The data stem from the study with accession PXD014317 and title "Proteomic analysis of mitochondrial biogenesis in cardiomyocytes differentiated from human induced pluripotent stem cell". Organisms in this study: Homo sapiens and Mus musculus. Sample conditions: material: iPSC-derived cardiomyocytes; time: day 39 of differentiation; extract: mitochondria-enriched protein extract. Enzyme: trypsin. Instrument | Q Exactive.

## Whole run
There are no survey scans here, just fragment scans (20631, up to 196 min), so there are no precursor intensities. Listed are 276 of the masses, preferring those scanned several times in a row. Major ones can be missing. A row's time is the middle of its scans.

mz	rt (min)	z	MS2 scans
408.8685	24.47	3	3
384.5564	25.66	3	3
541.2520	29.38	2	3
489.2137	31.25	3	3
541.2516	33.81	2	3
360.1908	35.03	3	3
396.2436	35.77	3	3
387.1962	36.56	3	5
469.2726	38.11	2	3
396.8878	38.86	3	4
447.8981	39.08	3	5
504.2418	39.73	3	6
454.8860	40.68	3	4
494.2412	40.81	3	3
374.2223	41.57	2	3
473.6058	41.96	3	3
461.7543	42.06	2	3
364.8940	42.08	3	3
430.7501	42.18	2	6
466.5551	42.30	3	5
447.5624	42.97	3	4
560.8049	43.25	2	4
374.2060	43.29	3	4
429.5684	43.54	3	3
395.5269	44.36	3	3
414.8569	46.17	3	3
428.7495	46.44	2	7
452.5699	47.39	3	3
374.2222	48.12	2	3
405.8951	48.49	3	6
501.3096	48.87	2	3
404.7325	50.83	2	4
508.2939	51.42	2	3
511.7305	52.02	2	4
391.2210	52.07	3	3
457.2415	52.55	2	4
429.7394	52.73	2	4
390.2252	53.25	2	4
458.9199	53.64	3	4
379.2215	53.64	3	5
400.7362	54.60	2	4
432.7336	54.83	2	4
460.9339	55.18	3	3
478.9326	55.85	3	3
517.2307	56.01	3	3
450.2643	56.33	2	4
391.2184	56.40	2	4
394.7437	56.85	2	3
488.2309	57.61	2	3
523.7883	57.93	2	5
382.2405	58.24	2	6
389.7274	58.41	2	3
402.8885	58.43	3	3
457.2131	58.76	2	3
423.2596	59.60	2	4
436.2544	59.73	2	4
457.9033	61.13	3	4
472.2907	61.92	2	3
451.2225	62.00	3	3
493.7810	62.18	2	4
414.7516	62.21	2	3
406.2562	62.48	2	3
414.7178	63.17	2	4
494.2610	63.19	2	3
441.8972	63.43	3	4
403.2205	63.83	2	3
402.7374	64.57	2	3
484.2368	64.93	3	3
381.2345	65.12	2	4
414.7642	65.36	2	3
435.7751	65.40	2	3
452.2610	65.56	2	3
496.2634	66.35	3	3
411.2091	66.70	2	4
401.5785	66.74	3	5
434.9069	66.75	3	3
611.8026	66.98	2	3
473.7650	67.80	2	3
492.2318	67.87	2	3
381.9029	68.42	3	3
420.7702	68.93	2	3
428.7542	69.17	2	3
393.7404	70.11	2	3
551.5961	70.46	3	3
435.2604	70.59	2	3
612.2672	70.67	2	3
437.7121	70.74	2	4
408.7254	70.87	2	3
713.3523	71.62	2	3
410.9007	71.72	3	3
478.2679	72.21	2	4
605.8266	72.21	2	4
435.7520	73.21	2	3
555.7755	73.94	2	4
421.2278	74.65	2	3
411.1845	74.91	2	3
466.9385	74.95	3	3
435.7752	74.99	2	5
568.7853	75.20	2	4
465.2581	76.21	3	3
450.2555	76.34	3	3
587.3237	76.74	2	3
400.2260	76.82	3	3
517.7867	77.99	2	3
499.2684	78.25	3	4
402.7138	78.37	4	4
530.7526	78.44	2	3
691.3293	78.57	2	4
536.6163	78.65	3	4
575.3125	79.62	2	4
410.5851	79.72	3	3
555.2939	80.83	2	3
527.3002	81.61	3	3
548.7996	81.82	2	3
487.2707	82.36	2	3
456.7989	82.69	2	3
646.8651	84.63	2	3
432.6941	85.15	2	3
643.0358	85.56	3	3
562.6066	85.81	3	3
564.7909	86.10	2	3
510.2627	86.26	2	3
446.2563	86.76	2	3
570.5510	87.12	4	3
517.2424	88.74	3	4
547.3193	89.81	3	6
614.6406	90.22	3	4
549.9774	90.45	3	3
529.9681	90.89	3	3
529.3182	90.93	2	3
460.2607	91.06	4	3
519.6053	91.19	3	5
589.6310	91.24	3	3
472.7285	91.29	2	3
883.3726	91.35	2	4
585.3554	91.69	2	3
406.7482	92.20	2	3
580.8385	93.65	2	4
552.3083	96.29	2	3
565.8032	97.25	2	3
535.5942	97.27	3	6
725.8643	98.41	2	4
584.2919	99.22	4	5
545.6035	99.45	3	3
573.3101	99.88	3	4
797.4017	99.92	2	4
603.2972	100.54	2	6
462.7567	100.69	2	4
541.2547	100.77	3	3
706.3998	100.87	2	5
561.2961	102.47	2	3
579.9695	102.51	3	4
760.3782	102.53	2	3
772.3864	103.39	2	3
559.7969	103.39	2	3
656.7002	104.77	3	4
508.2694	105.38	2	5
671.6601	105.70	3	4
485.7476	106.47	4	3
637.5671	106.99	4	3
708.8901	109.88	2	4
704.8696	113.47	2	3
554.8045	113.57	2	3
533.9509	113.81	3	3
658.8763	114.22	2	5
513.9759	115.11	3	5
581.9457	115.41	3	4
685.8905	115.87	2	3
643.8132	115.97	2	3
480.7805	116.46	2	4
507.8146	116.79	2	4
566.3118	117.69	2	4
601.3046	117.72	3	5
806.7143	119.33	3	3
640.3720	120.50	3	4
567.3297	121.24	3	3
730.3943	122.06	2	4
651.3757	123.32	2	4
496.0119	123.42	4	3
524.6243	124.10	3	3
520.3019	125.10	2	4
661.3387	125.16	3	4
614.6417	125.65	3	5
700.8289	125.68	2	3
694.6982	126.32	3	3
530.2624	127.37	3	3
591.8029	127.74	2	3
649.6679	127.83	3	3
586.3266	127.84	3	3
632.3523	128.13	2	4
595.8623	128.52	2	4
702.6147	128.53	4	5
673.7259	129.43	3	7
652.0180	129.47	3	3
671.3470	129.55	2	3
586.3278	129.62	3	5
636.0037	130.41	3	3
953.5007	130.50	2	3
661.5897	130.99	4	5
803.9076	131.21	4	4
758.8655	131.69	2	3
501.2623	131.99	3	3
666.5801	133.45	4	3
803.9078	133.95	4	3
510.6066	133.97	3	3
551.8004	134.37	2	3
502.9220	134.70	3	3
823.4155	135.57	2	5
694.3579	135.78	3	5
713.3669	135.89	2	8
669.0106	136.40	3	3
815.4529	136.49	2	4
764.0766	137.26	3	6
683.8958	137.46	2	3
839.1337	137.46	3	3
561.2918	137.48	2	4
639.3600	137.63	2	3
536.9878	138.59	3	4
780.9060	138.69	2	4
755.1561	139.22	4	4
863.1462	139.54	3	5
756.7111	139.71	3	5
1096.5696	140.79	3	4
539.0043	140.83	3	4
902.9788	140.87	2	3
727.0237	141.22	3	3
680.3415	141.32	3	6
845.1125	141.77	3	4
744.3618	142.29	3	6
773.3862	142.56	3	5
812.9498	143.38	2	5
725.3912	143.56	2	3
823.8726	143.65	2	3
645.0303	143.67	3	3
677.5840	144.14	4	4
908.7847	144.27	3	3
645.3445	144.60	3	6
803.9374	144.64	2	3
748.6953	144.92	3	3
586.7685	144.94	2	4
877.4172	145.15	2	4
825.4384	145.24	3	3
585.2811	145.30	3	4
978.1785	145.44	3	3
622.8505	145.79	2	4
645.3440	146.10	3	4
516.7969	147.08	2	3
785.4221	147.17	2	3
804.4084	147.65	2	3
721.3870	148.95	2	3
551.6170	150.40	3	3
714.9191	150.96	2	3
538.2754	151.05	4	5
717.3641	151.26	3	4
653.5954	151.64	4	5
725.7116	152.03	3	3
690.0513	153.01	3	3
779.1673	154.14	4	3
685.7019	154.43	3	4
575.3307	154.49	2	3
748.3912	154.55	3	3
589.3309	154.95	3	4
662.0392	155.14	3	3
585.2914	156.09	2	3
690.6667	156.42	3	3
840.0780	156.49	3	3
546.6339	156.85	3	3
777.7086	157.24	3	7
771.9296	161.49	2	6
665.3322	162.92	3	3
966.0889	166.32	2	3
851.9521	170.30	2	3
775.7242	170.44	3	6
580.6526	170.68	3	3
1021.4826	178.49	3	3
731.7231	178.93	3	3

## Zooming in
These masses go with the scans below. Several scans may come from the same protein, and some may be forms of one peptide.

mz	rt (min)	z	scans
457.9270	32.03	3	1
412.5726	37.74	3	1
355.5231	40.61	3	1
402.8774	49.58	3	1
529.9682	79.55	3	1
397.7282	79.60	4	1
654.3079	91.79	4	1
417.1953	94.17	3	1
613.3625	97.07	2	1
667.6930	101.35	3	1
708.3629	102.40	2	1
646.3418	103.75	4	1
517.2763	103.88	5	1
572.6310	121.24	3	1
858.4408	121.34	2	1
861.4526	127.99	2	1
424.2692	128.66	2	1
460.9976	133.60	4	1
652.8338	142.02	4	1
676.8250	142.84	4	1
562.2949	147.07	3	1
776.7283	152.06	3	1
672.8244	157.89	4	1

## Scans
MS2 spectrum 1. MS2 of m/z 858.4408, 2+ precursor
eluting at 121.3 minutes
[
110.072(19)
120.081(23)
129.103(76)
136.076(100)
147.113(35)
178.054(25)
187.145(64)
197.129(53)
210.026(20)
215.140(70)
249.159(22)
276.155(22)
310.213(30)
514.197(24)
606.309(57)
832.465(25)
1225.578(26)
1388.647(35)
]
Likeliest peptide: ITLYDYDLLSKDEK
Confidence: 99%
Ion assignments: [(129.103, "y1-H2O"), (136.076, "imm. Y"), (147.113, "y1"), (187.145, "a2"), (197.129, "b2-H2O"), (215.140, "b2"), (276.155, "y2"), (310.213, "b3-H2O"), (606.309, "b5"), (832.465, "y7"), (1225.578, "y10"), (1388.647, "y11")]

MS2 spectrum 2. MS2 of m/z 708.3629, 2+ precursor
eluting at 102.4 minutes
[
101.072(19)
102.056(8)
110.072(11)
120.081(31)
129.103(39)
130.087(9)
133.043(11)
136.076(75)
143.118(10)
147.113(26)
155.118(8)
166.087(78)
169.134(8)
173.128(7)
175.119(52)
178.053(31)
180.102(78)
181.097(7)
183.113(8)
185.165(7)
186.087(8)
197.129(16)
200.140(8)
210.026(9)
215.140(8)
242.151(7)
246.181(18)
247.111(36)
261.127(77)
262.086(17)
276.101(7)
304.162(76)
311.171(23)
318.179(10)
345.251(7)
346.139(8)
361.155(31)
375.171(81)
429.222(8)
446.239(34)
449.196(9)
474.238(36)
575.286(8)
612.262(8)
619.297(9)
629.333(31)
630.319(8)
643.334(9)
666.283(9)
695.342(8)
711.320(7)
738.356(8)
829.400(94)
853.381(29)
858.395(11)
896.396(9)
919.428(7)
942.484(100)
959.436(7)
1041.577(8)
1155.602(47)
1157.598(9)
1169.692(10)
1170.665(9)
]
Likeliest peptide: IM(ox)NVIGE(me)PIDER
Confidence: 85%
Ion assignments: [(102.056, "imm. E"), (175.119, "y1"), (197.129, "b2-CH4SO"), (261.127, "b2"), (262.086, "int M(ox)N"), (304.162, "y2"), (311.171, "b3-CH4SO"), (361.155, "int M(ox)NV"), (375.171, "b3"), (474.238, "b4"), (629.333, "y5"), (829.400, "y7"), (942.484, "y8"), (1155.602, "y10")]

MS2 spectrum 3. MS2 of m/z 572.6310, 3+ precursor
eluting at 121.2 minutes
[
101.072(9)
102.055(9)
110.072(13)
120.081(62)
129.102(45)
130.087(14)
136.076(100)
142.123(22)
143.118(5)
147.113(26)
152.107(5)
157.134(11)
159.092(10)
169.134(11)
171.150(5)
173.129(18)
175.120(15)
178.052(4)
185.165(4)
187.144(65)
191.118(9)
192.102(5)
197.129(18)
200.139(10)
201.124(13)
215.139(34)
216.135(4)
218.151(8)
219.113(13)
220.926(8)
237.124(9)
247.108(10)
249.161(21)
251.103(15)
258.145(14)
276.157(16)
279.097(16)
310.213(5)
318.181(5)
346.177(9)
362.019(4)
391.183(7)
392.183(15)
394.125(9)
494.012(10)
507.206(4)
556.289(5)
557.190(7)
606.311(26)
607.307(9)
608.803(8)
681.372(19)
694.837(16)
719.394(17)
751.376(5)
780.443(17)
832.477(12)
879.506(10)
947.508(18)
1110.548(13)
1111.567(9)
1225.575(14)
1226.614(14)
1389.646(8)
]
The same neutral mass as scan 1, at another charge and at about the same time. Recurring here: scan 1's b2, b5, y1, y2 and y7.
Likeliest peptide: ITLYDYDLLSKDEK
Confidence: 99%
Ion assignments: [(102.055, "imm. E"), (129.102, "y1-H2O"), (130.087, "y1-NH3"), (136.076, "imm. Y"), (147.113, "y1"), (173.129, "int LS-CO"), (187.144, "a2"), (197.129, "b2-H2O"), (201.124, "int LS"), (215.139, "b2"), (216.135, "int SK"), (251.103, "int YD-CO"), (258.145, "y2-H2O"), (276.157, "y2"), (279.097, "int YD"), (310.213, "b3-H2O"), (391.183, "y3"), (392.183, "int LYD"), (394.125, "int DYD"), (507.206, "int DYDL"), (557.190, "int YDYD"), (606.311, "b5"), (694.837, "y11^2+"), (719.394, "y6"), (751.376, "y12^2+"), (832.477, "y7"), (947.508, "y8")]

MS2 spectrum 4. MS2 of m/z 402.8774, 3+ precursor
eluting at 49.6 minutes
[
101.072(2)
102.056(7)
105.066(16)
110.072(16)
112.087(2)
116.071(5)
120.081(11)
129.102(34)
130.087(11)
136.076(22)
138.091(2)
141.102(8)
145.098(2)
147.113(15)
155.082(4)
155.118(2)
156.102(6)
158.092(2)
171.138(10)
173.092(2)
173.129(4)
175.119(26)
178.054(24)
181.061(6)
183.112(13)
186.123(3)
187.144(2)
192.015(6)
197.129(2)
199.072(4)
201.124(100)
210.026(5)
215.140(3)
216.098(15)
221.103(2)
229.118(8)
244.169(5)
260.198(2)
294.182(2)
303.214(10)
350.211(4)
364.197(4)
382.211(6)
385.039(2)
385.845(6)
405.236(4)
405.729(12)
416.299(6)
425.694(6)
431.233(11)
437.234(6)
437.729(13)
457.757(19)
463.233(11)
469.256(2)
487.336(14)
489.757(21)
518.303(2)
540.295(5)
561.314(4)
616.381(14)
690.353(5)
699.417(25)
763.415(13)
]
Likeliest peptide: DLSQM(ox)EALKR
Confidence: 99%
Ion assignments: [(101.072, "imm. Q"), (102.056, "imm. E"), (112.087, "imm. R-NH3"), (158.092, "y1-NH3"), (175.119, "y1"), (201.124, "a2"), (229.118, "b2"), (244.169, "y4^2+"), (303.214, "y2"), (350.211, "y6-CH4SO^2+"), (382.211, "y6^2+"), (416.299, "y3"), (437.234, "y7-H2O^2+"), (437.729, "y7-NH3^2+"), (457.757, "y8-CH4SO^2+"), (487.336, "y4"), (489.757, "y8^2+"), (616.381, "y5"), (699.417, "y6-CH4SO"), (763.415, "y6")]

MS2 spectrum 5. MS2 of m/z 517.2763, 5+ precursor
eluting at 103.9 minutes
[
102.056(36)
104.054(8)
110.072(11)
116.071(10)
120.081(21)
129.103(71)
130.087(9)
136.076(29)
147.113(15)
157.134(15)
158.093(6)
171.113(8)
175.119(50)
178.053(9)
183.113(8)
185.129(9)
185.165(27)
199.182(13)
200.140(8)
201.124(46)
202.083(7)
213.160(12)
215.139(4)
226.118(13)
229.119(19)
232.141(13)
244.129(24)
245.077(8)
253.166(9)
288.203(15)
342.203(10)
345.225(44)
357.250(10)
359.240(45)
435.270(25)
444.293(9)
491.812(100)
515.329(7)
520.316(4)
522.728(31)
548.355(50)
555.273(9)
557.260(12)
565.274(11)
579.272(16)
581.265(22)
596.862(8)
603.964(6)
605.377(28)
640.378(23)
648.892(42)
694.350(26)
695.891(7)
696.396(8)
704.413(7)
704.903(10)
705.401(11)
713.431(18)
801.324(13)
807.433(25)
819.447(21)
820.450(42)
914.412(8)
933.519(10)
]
Likeliest peptide: KDPSEDKEDIESNLLRPTGVALR
Confidence: 99%
Ion assignments: [(102.056, "imm. E"), (157.134, "int AL-CO"), (158.093, "y1-NH3"), (171.113, "int VA"), (175.119, "y1"), (185.129, "int AL"), (201.124, "int DI-CO"), (202.083, "int SN"), (226.118, "b2-H2O"), (229.119, "int DI"), (244.129, "b2"), (245.077, "int ED"), (288.203, "y2"), (359.240, "y3"), (435.270, "y8^2+"), (491.812, "y9^2+"), (515.329, "y5"), (522.728, "b9^2+"), (548.355, "y10^2+"), (557.260, "b5"), (579.272, "b10^2+"), (596.862, "y11-NH3^2+"), (605.377, "y11^2+"), (640.378, "y12-NH3^2+"), (648.892, "y12^2+"), (704.413, "y13-H2O^2+"), (704.903, "y13-NH3^2+"), (705.401, "y13-NH3^2+ isotope"), (713.431, "y7")]

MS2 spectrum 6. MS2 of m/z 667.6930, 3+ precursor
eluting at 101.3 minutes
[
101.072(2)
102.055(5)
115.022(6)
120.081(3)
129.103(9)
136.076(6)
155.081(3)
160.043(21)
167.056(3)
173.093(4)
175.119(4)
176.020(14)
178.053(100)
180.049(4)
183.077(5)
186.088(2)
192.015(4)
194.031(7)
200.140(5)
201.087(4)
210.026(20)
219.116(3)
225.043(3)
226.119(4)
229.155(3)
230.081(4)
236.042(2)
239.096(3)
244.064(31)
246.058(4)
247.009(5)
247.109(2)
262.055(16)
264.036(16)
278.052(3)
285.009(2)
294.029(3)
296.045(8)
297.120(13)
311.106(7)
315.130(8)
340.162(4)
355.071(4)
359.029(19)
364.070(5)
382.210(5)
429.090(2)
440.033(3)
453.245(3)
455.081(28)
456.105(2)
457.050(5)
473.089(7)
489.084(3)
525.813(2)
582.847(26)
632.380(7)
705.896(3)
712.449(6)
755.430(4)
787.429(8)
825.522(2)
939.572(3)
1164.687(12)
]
Likeliest peptide: EANIYM(ox)VPQNIKPALQR
Confidence: 99%
Ion assignments: [(101.072, "imm. Q"), (102.055, "a1"), (136.076, "imm. Y"), (173.093, "a2"), (175.119, "y1"), (183.077, "b2-H2O"), (201.087, "b2"), (297.120, "b3-H2O"), (315.130, "b3"), (340.162, "int PQN"), (453.245, "int PQNI"), (525.813, "y9-NH3^2+"), (582.847, "y10^2+"), (632.380, "y11^2+"), (705.896, "y12^2+"), (712.449, "y6"), (755.430, "y13-CH4SO^2+"), (787.429, "y13^2+"), (825.522, "y7"), (939.572, "y8"), (1164.687, "y10")]

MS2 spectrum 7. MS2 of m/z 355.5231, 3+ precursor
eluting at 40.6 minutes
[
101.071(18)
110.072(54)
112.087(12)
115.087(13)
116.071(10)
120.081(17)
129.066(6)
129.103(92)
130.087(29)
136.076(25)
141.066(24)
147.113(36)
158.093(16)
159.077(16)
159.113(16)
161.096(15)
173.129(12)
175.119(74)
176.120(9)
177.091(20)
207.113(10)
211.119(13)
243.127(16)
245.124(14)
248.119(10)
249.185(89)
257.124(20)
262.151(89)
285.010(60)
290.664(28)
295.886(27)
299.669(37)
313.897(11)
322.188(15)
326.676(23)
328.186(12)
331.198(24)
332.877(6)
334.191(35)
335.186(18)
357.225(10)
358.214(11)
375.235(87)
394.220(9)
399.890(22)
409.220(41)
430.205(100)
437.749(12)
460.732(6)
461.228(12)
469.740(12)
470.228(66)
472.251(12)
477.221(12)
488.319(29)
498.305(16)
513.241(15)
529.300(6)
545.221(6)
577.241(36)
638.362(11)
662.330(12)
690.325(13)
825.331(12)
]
Likeliest peptide: ARSDM(ox)LLSR
Confidence: 99%
Ion assignments: [(112.087, "imm. R-NH3"), (158.093, "b3^2+"), (175.119, "y1"), (211.119, "b2-NH3"), (245.124, "y2-NH3"), (262.151, "y2"), (334.191, "parent-CH4SO^3+"), (357.225, "y3-H2O"), (375.235, "y3"), (430.205, "b4"), (488.319, "y4"), (513.241, "b5-CH4SO"), (577.241, "b5"), (662.330, "a6"), (690.325, "b6")]

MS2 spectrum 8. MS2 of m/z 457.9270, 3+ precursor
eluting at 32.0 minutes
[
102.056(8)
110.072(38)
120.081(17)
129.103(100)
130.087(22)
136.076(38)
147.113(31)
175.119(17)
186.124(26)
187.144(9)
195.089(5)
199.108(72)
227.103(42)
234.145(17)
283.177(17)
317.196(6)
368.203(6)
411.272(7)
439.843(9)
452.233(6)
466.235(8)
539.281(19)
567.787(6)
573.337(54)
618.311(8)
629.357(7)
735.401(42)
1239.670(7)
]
Likeliest peptide: PEPGKKPVSAFSK
Confidence: 90%
Ion assignments: [(102.056, "imm. E"), (120.081, "imm. F"), (129.103, "y1-H2O"), (130.087, "y1-NH3"), (147.113, "y1"), (186.124, "int GK"), (199.108, "a2"), (227.103, "b2"), (234.145, "y2"), (283.177, "int PGK"), (368.203, "y7^2+"), (411.272, "int PGKK"), (539.281, "y5"), (573.337, "y11^2+"), (735.401, "y7")]

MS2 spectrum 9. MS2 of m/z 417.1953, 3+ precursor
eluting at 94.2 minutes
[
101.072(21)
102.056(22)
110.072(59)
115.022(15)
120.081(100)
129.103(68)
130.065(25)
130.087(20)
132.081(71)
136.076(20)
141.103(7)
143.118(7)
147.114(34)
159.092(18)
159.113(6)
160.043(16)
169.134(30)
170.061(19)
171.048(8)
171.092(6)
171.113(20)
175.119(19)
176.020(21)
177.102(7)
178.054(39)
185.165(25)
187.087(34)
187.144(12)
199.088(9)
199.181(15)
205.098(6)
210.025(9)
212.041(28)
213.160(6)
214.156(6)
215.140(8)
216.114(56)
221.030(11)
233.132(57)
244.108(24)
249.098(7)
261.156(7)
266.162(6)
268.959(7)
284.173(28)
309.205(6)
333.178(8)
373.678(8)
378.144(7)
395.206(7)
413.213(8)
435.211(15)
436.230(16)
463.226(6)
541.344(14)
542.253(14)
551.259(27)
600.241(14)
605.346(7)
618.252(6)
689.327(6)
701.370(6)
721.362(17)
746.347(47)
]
Likeliest peptide: GWM(ox)IGFEEHK
Confidence: 99%
Ion assignments: [(102.056, "imm. E"), (110.072, "imm. H"), (120.081, "imm. F"), (129.103, "y1-H2O"), (130.087, "y1-NH3"), (147.114, "y1"), (159.092, "imm. W"), (216.114, "a2"), (244.108, "b2"), (266.162, "y2-H2O"), (284.173, "y2"), (373.678, "y6^2+"), (395.206, "y3-H2O"), (413.213, "y3"), (542.253, "y4"), (689.327, "y5"), (746.347, "y6")]

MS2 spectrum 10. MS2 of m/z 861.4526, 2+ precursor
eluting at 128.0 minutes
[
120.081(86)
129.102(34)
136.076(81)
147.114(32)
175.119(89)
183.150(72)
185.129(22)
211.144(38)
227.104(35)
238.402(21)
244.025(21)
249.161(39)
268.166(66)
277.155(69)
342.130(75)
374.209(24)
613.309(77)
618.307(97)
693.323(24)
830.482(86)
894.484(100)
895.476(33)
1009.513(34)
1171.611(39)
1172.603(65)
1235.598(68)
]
Likeliest peptide: IYPLPEDPAIPM(ox)PPR
Confidence: 99%
Ion assignments: [(136.076, "imm. Y"), (175.119, "y1"), (183.150, "int PL-CO"), (185.129, "int AI"), (211.144, "int PL"), (227.104, "int PE"), (249.161, "a2"), (277.155, "b2"), (342.130, "int PED"), (374.209, "b3"), (613.309, "y5"), (618.307, "y11^2+"), (830.482, "y8-CH4SO"), (894.484, "y8"), (1009.513, "y9"), (1171.611, "y11-CH4SO"), (1235.598, "y11")]

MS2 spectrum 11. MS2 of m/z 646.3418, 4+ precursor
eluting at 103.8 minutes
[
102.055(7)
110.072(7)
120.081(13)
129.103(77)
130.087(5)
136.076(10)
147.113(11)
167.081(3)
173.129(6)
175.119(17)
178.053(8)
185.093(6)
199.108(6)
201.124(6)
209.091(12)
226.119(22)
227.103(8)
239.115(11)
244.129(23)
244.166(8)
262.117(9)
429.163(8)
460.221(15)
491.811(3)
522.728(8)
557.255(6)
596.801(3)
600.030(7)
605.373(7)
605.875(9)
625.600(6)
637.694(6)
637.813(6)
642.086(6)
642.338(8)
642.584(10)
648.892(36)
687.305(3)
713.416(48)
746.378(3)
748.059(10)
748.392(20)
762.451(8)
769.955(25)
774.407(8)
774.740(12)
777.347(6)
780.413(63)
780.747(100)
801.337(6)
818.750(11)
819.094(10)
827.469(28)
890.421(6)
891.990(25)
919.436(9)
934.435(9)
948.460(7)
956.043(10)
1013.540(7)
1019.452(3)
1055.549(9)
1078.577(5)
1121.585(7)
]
Same neutral mass as scan 5, in a different charge state and at about the same time. The peaks in common include that scan's b2, b5, b9^2+, y1, y9^2+, y11^2+ and y12^2+.
Likeliest peptide: KDPSEDKEDIESNLLRPTGVALR
Confidence: 99%
Ion assignments: [(102.055, "imm. E"), (167.081, "int PS-H2O"), (175.119, "y1"), (185.093, "int PS"), (199.108, "int PT"), (226.119, "b2-H2O"), (227.103, "b2-NH3"), (244.129, "b2"), (429.163, "int DPSE"), (491.811, "y9^2+"), (522.728, "b9^2+"), (557.255, "b5"), (605.373, "y11^2+"), (605.875, "y11^2+ isotope"), (637.694, "y17^3+"), (642.086, "parent-NH3^4+"), (642.338, "parent-NH3^4+ isotope"), (642.584, "parent-NH3^4+ 2nd isotope"), (648.892, "y12^2+"), (687.305, "b12^2+"), (748.059, "y20^3+"), (748.392, "y20^3+ isotope"), (769.955, "y14^2+"), (780.413, "y21^3+"), (780.747, "y21^3+ isotope"), (818.750, "y22^3+"), (827.469, "y15^2+"), (891.990, "y16^2+"), (956.043, "y17^2+"), (1013.540, "y18^2+"), (1121.585, "y20^2+")]

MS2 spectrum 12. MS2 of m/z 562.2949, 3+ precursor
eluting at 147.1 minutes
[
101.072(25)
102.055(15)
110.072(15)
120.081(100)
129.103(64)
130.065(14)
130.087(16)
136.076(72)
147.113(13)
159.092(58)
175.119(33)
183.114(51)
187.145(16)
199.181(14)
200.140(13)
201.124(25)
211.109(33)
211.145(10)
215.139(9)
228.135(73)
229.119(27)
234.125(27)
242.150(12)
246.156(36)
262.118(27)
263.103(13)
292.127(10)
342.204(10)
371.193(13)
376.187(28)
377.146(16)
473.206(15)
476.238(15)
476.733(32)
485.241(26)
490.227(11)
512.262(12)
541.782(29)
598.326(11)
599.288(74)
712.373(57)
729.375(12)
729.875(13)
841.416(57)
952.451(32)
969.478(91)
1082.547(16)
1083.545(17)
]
Likeliest peptide: LNFDLIQELSHEAR
Confidence: 99%
Ion assignments: [(101.072, "imm. Q"), (102.055, "imm. E"), (110.072, "imm. H"), (120.081, "imm. F"), (175.119, "y1"), (183.114, "int LS-H2O"), (200.140, "a2"), (201.124, "int LS"), (211.109, "b2-NH3"), (228.135, "b2"), (229.119, "int DL"), (234.125, "int NF-CO"), (242.150, "int IQ"), (246.156, "y2"), (262.118, "int NF"), (263.103, "int FD"), (342.204, "int DLI"), (371.193, "int IQE"), (376.187, "int FDL"), (377.146, "int NFD"), (473.206, "b4-NH3"), (476.238, "y8-H2O^2+"), (476.733, "y8-NH3^2+"), (485.241, "y8^2+"), (490.227, "b4"), (512.262, "y4"), (541.782, "y9^2+"), (598.326, "y10^2+"), (599.288, "y5"), (712.373, "y6"), (729.375, "y12^2+"), (729.875, "y12^2+ isotope"), (841.416, "y7"), (952.451, "y8-NH3"), (969.478, "y8"), (1082.547, "y9"), (1083.545, "y9 isotope")]

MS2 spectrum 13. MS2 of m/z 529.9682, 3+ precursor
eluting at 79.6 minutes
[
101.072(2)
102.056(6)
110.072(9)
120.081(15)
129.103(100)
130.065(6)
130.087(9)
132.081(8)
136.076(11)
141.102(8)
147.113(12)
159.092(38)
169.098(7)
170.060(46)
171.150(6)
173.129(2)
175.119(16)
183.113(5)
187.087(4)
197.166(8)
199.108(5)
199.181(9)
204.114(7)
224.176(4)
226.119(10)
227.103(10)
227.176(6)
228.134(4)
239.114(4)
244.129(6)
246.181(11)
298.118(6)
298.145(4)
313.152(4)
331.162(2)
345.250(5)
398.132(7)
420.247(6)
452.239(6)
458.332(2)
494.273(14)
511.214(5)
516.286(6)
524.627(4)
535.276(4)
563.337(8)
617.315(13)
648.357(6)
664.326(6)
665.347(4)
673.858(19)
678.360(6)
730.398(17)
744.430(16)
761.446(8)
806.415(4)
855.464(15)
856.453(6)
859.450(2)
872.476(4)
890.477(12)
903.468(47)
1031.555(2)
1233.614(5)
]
Likeliest peptide: KLLSDKPQDFQIR
Confidence: 99%
Ion assignments: [(101.072, "imm. Q"), (120.081, "imm. F"), (175.119, "y1"), (224.176, "b2-H2O"), (313.152, "int SDK-H2O"), (331.162, "int SDK"), (452.239, "y7^2+"), (516.286, "y8^2+"), (563.337, "y4"), (617.315, "y10^2+"), (665.347, "y11-NH3^2+"), (673.858, "y11^2+"), (678.360, "y5"), (730.398, "y12^2+"), (806.415, "y6"), (903.468, "y7"), (1031.555, "y8"), (1233.614, "y10")]

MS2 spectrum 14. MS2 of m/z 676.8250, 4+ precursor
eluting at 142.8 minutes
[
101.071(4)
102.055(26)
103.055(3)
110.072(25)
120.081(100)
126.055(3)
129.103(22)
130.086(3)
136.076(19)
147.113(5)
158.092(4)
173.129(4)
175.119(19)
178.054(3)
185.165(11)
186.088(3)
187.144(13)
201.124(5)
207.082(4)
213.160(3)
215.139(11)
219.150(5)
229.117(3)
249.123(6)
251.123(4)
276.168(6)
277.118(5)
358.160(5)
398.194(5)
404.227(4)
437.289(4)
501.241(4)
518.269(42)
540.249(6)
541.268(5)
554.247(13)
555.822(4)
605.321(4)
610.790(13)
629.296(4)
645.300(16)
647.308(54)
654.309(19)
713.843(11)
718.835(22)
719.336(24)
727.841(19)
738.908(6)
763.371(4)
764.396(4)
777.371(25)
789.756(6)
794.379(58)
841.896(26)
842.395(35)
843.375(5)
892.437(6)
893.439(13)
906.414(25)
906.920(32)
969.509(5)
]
Likeliest peptide: TLLHDM(ox)DAGHLSFVEEVFENQTR
Confidence: 99%
Ion assignments: [(101.071, "imm. Q"), (102.055, "imm. E"), (110.072, "imm. H"), (120.081, "imm. F"), (158.092, "y1-NH3"), (173.129, "int LS-CO"), (175.119, "y1"), (187.144, "a2"), (201.124, "int LS"), (215.139, "b2"), (229.117, "int VE"), (249.123, "int FE-CO"), (251.123, "y4-NH3^2+"), (276.168, "y2"), (277.118, "int FE"), (358.160, "int VEE"), (404.227, "y3"), (501.241, "y4-NH3"), (518.269, "y4"), (554.247, "b10^2+"), (610.790, "b11^2+"), (629.296, "y5-H2O"), (645.300, "b12-H2O^2+"), (647.308, "y5"), (654.309, "b12^2+"), (718.835, "b13-H2O^2+"), (719.336, "b13-H2O^2+ isotope"), (727.841, "b13^2+"), (777.371, "b14^2+"), (794.379, "y6"), (841.896, "b15^2+"), (842.395, "b15^2+ isotope"), (893.439, "y7"), (906.414, "b16^2+"), (906.920, "b16^2+ isotope")]

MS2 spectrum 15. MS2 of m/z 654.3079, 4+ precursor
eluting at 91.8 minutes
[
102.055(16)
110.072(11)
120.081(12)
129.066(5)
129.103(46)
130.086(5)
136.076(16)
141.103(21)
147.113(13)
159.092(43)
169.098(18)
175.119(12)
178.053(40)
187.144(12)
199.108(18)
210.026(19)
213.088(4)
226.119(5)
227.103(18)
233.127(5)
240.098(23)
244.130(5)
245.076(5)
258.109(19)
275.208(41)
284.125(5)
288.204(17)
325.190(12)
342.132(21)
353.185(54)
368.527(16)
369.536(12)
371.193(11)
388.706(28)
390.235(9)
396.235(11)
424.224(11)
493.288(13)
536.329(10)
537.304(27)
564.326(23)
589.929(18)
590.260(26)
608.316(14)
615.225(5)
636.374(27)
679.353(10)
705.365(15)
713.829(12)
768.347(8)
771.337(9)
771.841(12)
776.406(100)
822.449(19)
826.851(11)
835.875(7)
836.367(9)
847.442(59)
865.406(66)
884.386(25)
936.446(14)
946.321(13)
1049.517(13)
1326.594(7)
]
Likeliest peptide: APARPAPDAPEDTGDSDEWVFDKK
Confidence: 99%
Ion assignments: [(102.055, "imm. E"), (120.081, "imm. F"), (129.103, "y1-H2O"), (130.086, "y1-NH3"), (141.103, "a2"), (147.113, "y1"), (159.092, "imm. W"), (169.098, "b2"), (199.108, "int PE-CO"), (213.088, "int PD"), (227.103, "int PE"), (244.130, "int DK"), (245.076, "int ED"), (275.208, "y2"), (284.125, "int APD"), (342.132, "int PED"), (388.706, "b8^2+"), (390.235, "y3"), (396.235, "b4"), (424.224, "b9^2+"), (493.288, "b5"), (536.329, "a6"), (537.304, "y4"), (564.326, "b6"), (589.929, "y15^3+"), (590.260, "y15^3+ isotope"), (615.225, "int PEDTGD"), (636.374, "y5"), (713.829, "y12^2+"), (771.337, "y13^2+"), (771.841, "y13^2+ isotope"), (776.406, "b8"), (822.449, "y6"), (826.851, "y14-H2O^2+"), (847.442, "b9"), (884.386, "y15^2+")]

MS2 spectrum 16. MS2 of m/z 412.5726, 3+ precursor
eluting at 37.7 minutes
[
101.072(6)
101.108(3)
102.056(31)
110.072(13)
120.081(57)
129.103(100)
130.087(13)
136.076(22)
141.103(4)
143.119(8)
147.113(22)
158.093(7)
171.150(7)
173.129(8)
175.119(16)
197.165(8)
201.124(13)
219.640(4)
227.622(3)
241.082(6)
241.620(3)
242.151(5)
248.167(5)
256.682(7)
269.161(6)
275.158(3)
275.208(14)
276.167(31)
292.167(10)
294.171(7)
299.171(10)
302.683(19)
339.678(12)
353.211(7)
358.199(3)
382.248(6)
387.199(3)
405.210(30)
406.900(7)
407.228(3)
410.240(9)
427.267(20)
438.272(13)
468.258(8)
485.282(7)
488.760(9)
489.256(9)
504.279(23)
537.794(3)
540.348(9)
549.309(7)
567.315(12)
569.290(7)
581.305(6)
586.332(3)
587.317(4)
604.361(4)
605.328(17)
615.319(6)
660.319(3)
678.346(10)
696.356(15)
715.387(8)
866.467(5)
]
Likeliest peptide: KIQGIEEYKK
Confidence: 99%
Ion assignments: [(101.072, "imm. Q"), (101.108, "a1"), (102.056, "imm. E"), (129.103, "y1-H2O"), (130.087, "y1-NH3"), (136.076, "imm. Y"), (147.113, "y1"), (219.640, "y3^2+"), (275.158, "y4-H2O^2+"), (275.208, "y2"), (299.171, "int IQG"), (339.678, "y5-H2O^2+"), (406.900, "parent-NH3^3+"), (410.240, "b4-NH3"), (427.267, "b4"), (438.272, "y3"), (488.760, "y8-H2O^2+"), (489.256, "y8-NH3^2+"), (540.348, "b5"), (549.309, "y4-H2O"), (567.315, "y4"), (678.346, "y5-H2O"), (696.356, "y5"), (866.467, "y7")]

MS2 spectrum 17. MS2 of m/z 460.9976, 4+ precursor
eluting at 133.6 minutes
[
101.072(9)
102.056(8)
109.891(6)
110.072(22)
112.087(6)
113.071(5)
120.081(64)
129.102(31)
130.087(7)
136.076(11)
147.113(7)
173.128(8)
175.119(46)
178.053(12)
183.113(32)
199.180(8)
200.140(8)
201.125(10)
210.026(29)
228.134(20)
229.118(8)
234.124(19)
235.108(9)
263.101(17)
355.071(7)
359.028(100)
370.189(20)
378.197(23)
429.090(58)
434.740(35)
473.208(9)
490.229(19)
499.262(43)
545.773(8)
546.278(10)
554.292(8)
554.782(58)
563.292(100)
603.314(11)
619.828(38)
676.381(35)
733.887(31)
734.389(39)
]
Compared with scan 12, the neutral mass is about 156.10 Da heavier. Recurring here: scan 12's b2, b4 and y1. Shifted by that mass, divided by the ion's charge: scan 12's y8^2+ to 563.292 (y9^2+ here), y9^2+ to 619.828 (y10^2+ here), y10^2+ to 676.381 (y11^2+ here).
Likeliest peptide: LNFDLIQELSHEARR
Confidence: 99%
Ion assignments: [(101.072, "imm. Q"), (102.056, "imm. E"), (110.072, "imm. H"), (112.087, "imm. R-NH3"), (120.081, "imm. F"), (173.128, "int LS-CO"), (175.119, "y1"), (183.113, "int LS-H2O"), (200.140, "a2"), (201.125, "int LS"), (228.134, "b2"), (229.118, "int DL"), (235.108, "int FD-CO"), (263.101, "int FD"), (378.197, "y6^2+"), (434.740, "y7^2+"), (473.208, "b4-NH3"), (490.229, "b4"), (499.262, "y8^2+"), (554.292, "y9-H2O^2+"), (554.782, "y9-NH3^2+"), (563.292, "y9^2+"), (603.314, "b5"), (619.828, "y10^2+"), (676.381, "y11^2+"), (733.887, "y12^2+"), (734.389, "y12^2+ isotope")]

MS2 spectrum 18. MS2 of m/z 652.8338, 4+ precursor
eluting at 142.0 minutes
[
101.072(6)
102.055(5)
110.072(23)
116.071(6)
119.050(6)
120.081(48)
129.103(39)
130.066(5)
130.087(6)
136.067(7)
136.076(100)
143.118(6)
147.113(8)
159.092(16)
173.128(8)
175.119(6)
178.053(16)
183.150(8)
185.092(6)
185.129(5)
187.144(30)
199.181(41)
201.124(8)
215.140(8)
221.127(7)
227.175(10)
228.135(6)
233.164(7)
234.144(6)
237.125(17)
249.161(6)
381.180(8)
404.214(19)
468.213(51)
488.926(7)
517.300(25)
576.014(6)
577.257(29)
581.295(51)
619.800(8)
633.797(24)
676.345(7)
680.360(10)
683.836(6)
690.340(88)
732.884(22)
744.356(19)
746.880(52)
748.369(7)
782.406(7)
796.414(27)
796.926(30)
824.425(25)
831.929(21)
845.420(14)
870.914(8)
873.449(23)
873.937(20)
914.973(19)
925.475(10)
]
Likeliest peptide: IIDWDRLTHNDIVATTYLSM(ox)SK
Confidence: 99%
Ion assignments: [(110.072, "imm. H"), (129.103, "y1-H2O"), (130.087, "y1-NH3"), (136.076, "imm. Y"), (147.113, "y1"), (159.092, "imm. W"), (173.128, "int LS-CO"), (187.144, "int LT-CO"), (199.181, "a2"), (201.124, "int LS"), (215.140, "int LT"), (227.175, "b2"), (234.144, "y2"), (381.180, "y3"), (404.214, "y4-CH4SO"), (468.213, "y4"), (517.300, "y5-CH4SO"), (581.295, "y5"), (680.360, "y6-CH4SO"), (690.340, "b11^2+"), (744.356, "y6"), (746.880, "b12^2+"), (796.414, "b13^2+"), (831.929, "b14^2+"), (873.449, "b15-H2O^2+"), (873.937, "b15-NH3^2+")]

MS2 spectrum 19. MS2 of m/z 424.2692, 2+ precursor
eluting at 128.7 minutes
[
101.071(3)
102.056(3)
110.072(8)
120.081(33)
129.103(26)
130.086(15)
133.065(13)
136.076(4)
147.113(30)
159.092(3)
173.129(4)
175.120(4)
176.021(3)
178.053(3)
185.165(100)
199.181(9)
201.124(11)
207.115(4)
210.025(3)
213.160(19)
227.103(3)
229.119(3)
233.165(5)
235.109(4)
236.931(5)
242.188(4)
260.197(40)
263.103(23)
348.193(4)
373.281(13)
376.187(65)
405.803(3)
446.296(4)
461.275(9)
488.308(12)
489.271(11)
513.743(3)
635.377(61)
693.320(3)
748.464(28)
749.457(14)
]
Likeliest peptide: VLFDILK
Confidence: 99%
Ion assignments: [(120.081, "imm. F"), (129.103, "y1-H2O"), (130.086, "y1-NH3"), (147.113, "y1"), (185.165, "a2"), (201.124, "int DI-CO"), (213.160, "b2"), (229.119, "int DI"), (235.109, "int FD-CO"), (242.188, "y2-H2O"), (260.197, "y2"), (263.103, "int FD"), (373.281, "y3"), (376.187, "int LFD"), (488.308, "y4"), (489.271, "int LFDI"), (635.377, "y5"), (748.464, "y6")]

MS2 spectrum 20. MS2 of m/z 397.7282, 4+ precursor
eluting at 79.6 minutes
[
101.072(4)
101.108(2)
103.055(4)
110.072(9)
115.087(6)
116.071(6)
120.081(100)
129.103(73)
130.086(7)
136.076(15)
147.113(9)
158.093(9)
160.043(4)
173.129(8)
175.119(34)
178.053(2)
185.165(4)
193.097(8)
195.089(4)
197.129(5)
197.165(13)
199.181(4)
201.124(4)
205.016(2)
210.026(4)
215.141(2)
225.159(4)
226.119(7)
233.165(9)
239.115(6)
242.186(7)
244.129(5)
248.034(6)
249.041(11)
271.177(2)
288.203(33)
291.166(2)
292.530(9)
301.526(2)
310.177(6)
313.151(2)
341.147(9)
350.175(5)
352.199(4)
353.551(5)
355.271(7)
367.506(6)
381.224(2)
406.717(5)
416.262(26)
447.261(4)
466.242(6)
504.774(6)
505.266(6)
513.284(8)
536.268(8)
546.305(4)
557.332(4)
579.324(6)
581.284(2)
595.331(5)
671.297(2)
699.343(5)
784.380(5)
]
Likeliest peptide: KLLSDKPQDFQIR
Confidence: 99%
Ion assignments: [(101.072, "imm. Q"), (101.108, "a1"), (120.081, "imm. F"), (158.093, "y1-NH3"), (173.129, "int LS-CO"), (175.119, "y1"), (201.124, "int LS"), (225.159, "b2-NH3"), (226.119, "int PQ"), (242.186, "b2"), (244.129, "int DK"), (271.177, "y2-NH3"), (288.203, "y2"), (341.147, "int PQD"), (355.271, "b3"), (416.262, "y3"), (447.261, "b8-NH3^2+"), (504.774, "b9-NH3^2+"), (513.284, "b9^2+"), (546.305, "y4-NH3"), (557.332, "b5")]

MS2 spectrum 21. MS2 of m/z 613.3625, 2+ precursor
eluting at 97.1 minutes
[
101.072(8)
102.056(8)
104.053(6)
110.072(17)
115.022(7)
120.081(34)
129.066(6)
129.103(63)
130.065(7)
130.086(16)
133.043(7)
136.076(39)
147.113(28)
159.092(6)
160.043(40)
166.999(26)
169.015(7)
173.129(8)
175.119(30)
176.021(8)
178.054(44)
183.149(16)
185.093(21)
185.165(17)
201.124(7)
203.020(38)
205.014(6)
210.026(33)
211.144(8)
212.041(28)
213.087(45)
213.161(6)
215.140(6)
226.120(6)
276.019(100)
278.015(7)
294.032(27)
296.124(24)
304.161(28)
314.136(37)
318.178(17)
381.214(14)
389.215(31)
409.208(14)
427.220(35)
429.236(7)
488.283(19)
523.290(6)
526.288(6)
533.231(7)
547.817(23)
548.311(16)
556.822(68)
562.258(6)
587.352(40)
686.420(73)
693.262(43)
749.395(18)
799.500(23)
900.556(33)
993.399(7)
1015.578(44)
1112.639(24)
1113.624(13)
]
Likeliest peptide: IPDTIVVVAGNK
Confidence: 99%
Ion assignments: [(129.103, "y1-H2O"), (130.086, "y1-NH3"), (147.113, "y1"), (183.149, "a2"), (211.144, "b2"), (296.124, "int PDT-H2O"), (314.136, "int PDT"), (318.178, "y3"), (389.215, "y4"), (409.208, "b4-H2O"), (427.220, "b4"), (429.236, "int DTIV"), (488.283, "y5"), (526.288, "int PDTIV"), (547.817, "y11-H2O^2+"), (548.311, "y11-NH3^2+"), (556.822, "y11^2+"), (587.352, "y6"), (686.420, "y7"), (799.500, "y8"), (900.556, "y9"), (1015.578, "y10"), (1112.639, "y11")]

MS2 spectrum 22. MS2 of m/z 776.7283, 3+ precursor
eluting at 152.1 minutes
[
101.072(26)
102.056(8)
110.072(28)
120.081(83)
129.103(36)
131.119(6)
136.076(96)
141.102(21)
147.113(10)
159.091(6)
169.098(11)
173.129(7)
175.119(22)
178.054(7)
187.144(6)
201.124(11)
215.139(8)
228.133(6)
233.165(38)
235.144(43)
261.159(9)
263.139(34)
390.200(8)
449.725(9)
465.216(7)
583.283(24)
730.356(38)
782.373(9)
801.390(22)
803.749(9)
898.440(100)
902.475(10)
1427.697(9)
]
Likeliest peptide: VYLFELHITDAQPAFTGSYR
Confidence: 90%
Ion assignments: [(101.072, "imm. Q"), (102.056, "imm. E"), (110.072, "imm. H"), (120.081, "imm. F"), (136.076, "imm. Y"), (141.102, "int PA-CO"), (169.098, "int PA"), (175.119, "y1"), (187.144, "int IT-CO"), (215.139, "int IT"), (233.165, "int LF-CO"), (235.144, "a2"), (261.159, "int LF"), (263.139, "b2"), (390.200, "int LFE"), (449.725, "y8^2+"), (583.283, "y5"), (730.356, "y6"), (782.373, "y14^2+"), (801.390, "y7"), (898.440, "y8"), (902.475, "b7")]

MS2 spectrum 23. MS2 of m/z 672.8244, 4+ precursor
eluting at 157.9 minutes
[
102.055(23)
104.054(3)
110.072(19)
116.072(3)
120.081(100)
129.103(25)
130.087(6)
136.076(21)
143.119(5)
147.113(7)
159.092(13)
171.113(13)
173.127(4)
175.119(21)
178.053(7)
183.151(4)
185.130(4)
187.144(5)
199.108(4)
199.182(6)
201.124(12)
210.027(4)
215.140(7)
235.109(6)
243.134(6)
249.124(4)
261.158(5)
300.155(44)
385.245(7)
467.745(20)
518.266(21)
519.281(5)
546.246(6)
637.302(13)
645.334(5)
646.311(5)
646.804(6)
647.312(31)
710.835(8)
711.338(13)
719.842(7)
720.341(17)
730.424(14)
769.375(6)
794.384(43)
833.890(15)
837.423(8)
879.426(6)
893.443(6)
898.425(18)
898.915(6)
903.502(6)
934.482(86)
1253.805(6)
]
Compared with scan 14, the neutral mass is about 16.00 Da lighter. Shared peaks include scan 14's b2, y1, y4, y5, y6 and y7. Moved by the same mass, divided by the ion's charge: that scan's b10^2+ to 546.246, b12^2+ to 646.311, b13^2+ to 719.842, b14^2+ to 769.375, b15^2+ to 833.890.
Likeliest peptide: TLLHDMDAGHLSFVEEVFENQTR
Confidence: 99%
Ion assignments: [(102.055, "imm. E"), (104.054, "imm. M"), (110.072, "imm. H"), (120.081, "imm. F"), (173.127, "int LS-CO"), (175.119, "y1"), (187.144, "a2"), (201.124, "int LS"), (215.140, "b2"), (235.109, "int SF"), (518.266, "y4"), (546.246, "b10^2+"), (637.302, "b12-H2O^2+"), (646.311, "b12^2+"), (647.312, "y5"), (710.835, "b13-H2O^2+"), (711.338, "b6"), (719.842, "b13^2+"), (769.375, "b14^2+"), (794.384, "y6"), (833.890, "b15^2+"), (893.443, "y7"), (898.425, "b16^2+")]

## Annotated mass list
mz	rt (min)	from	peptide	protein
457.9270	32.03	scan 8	PEPGKKPVSAFSK	MYBPC3
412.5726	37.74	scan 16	KIQGIEEYKK	DYNC1LI1
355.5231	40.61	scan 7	ARSDM(ox)LLSR	NIPSNAP2
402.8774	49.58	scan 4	DLSQM(ox)EALKR	DYSF
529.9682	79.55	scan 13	KLLSDKPQDFQIR	DYSF
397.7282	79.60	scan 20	KLLSDKPQDFQIR	DYSF
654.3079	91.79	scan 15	APARPAPDAPEDTGDSDEWVFDKK	MYBPC3
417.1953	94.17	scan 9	GWM(ox)IGFEEHK	DYSF
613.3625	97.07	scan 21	IPDTIVVVAGNK	MYBPC3
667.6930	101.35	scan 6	EANIYM(ox)VPQNIKPALQR	DYSF
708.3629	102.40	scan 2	IM(ox)NVIGE(me)PIDER	ATP5F1B
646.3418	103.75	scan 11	KDPSEDKEDIESNLLRPTGVALR	DYSF
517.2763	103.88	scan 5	KDPSEDKEDIESNLLRPTGVALR	DYSF
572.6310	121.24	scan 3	ITLYDYDLLSKDEK	DYSF
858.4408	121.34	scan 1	ITLYDYDLLSKDEK	DYSF
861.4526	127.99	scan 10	IYPLPEDPAIPM(ox)PPR	DYSF
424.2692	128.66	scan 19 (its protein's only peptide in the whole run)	VLFDILK	OR5AC2 (rests on one peptide)
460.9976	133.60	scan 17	LNFDLIQELSHEARR	MYBPC3
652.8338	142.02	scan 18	IIDWDRLTHNDIVATTYLSM(ox)SK	DYSF
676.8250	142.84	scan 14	TLLHDM(ox)DAGHLSFVEEVFENQTR	DYSF
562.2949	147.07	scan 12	LNFDLIQELSHEAR	MYBPC3
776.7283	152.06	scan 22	VYLFELHITDAQPAFTGSYR	MYBPC3
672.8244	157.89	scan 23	TLLHDMDAGHLSFVEEVFENQTR	DYSF

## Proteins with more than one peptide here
- Scans 1, 3, 4, 5, 6, 9, 10, 11, 13, 14, 18, 20 and 23: 9 peptides of Dysferlin (DYSF, O75923). These scans cover residues 211-223, 355-377, 463-484, 937-959, 1049-1058, 1315-1331, 1551-1565, 1645-1658 and 1842-1851 of its 2080 residues.
- Scans 8, 12, 15, 17, 21 and 22: 6 peptides of Myosin-binding protein C, cardiac-type (MYBPC3, Q14896). These scans cover residues 2-14, 219-238, 655-666, 693-716 and 821-835 of its 1274 residues.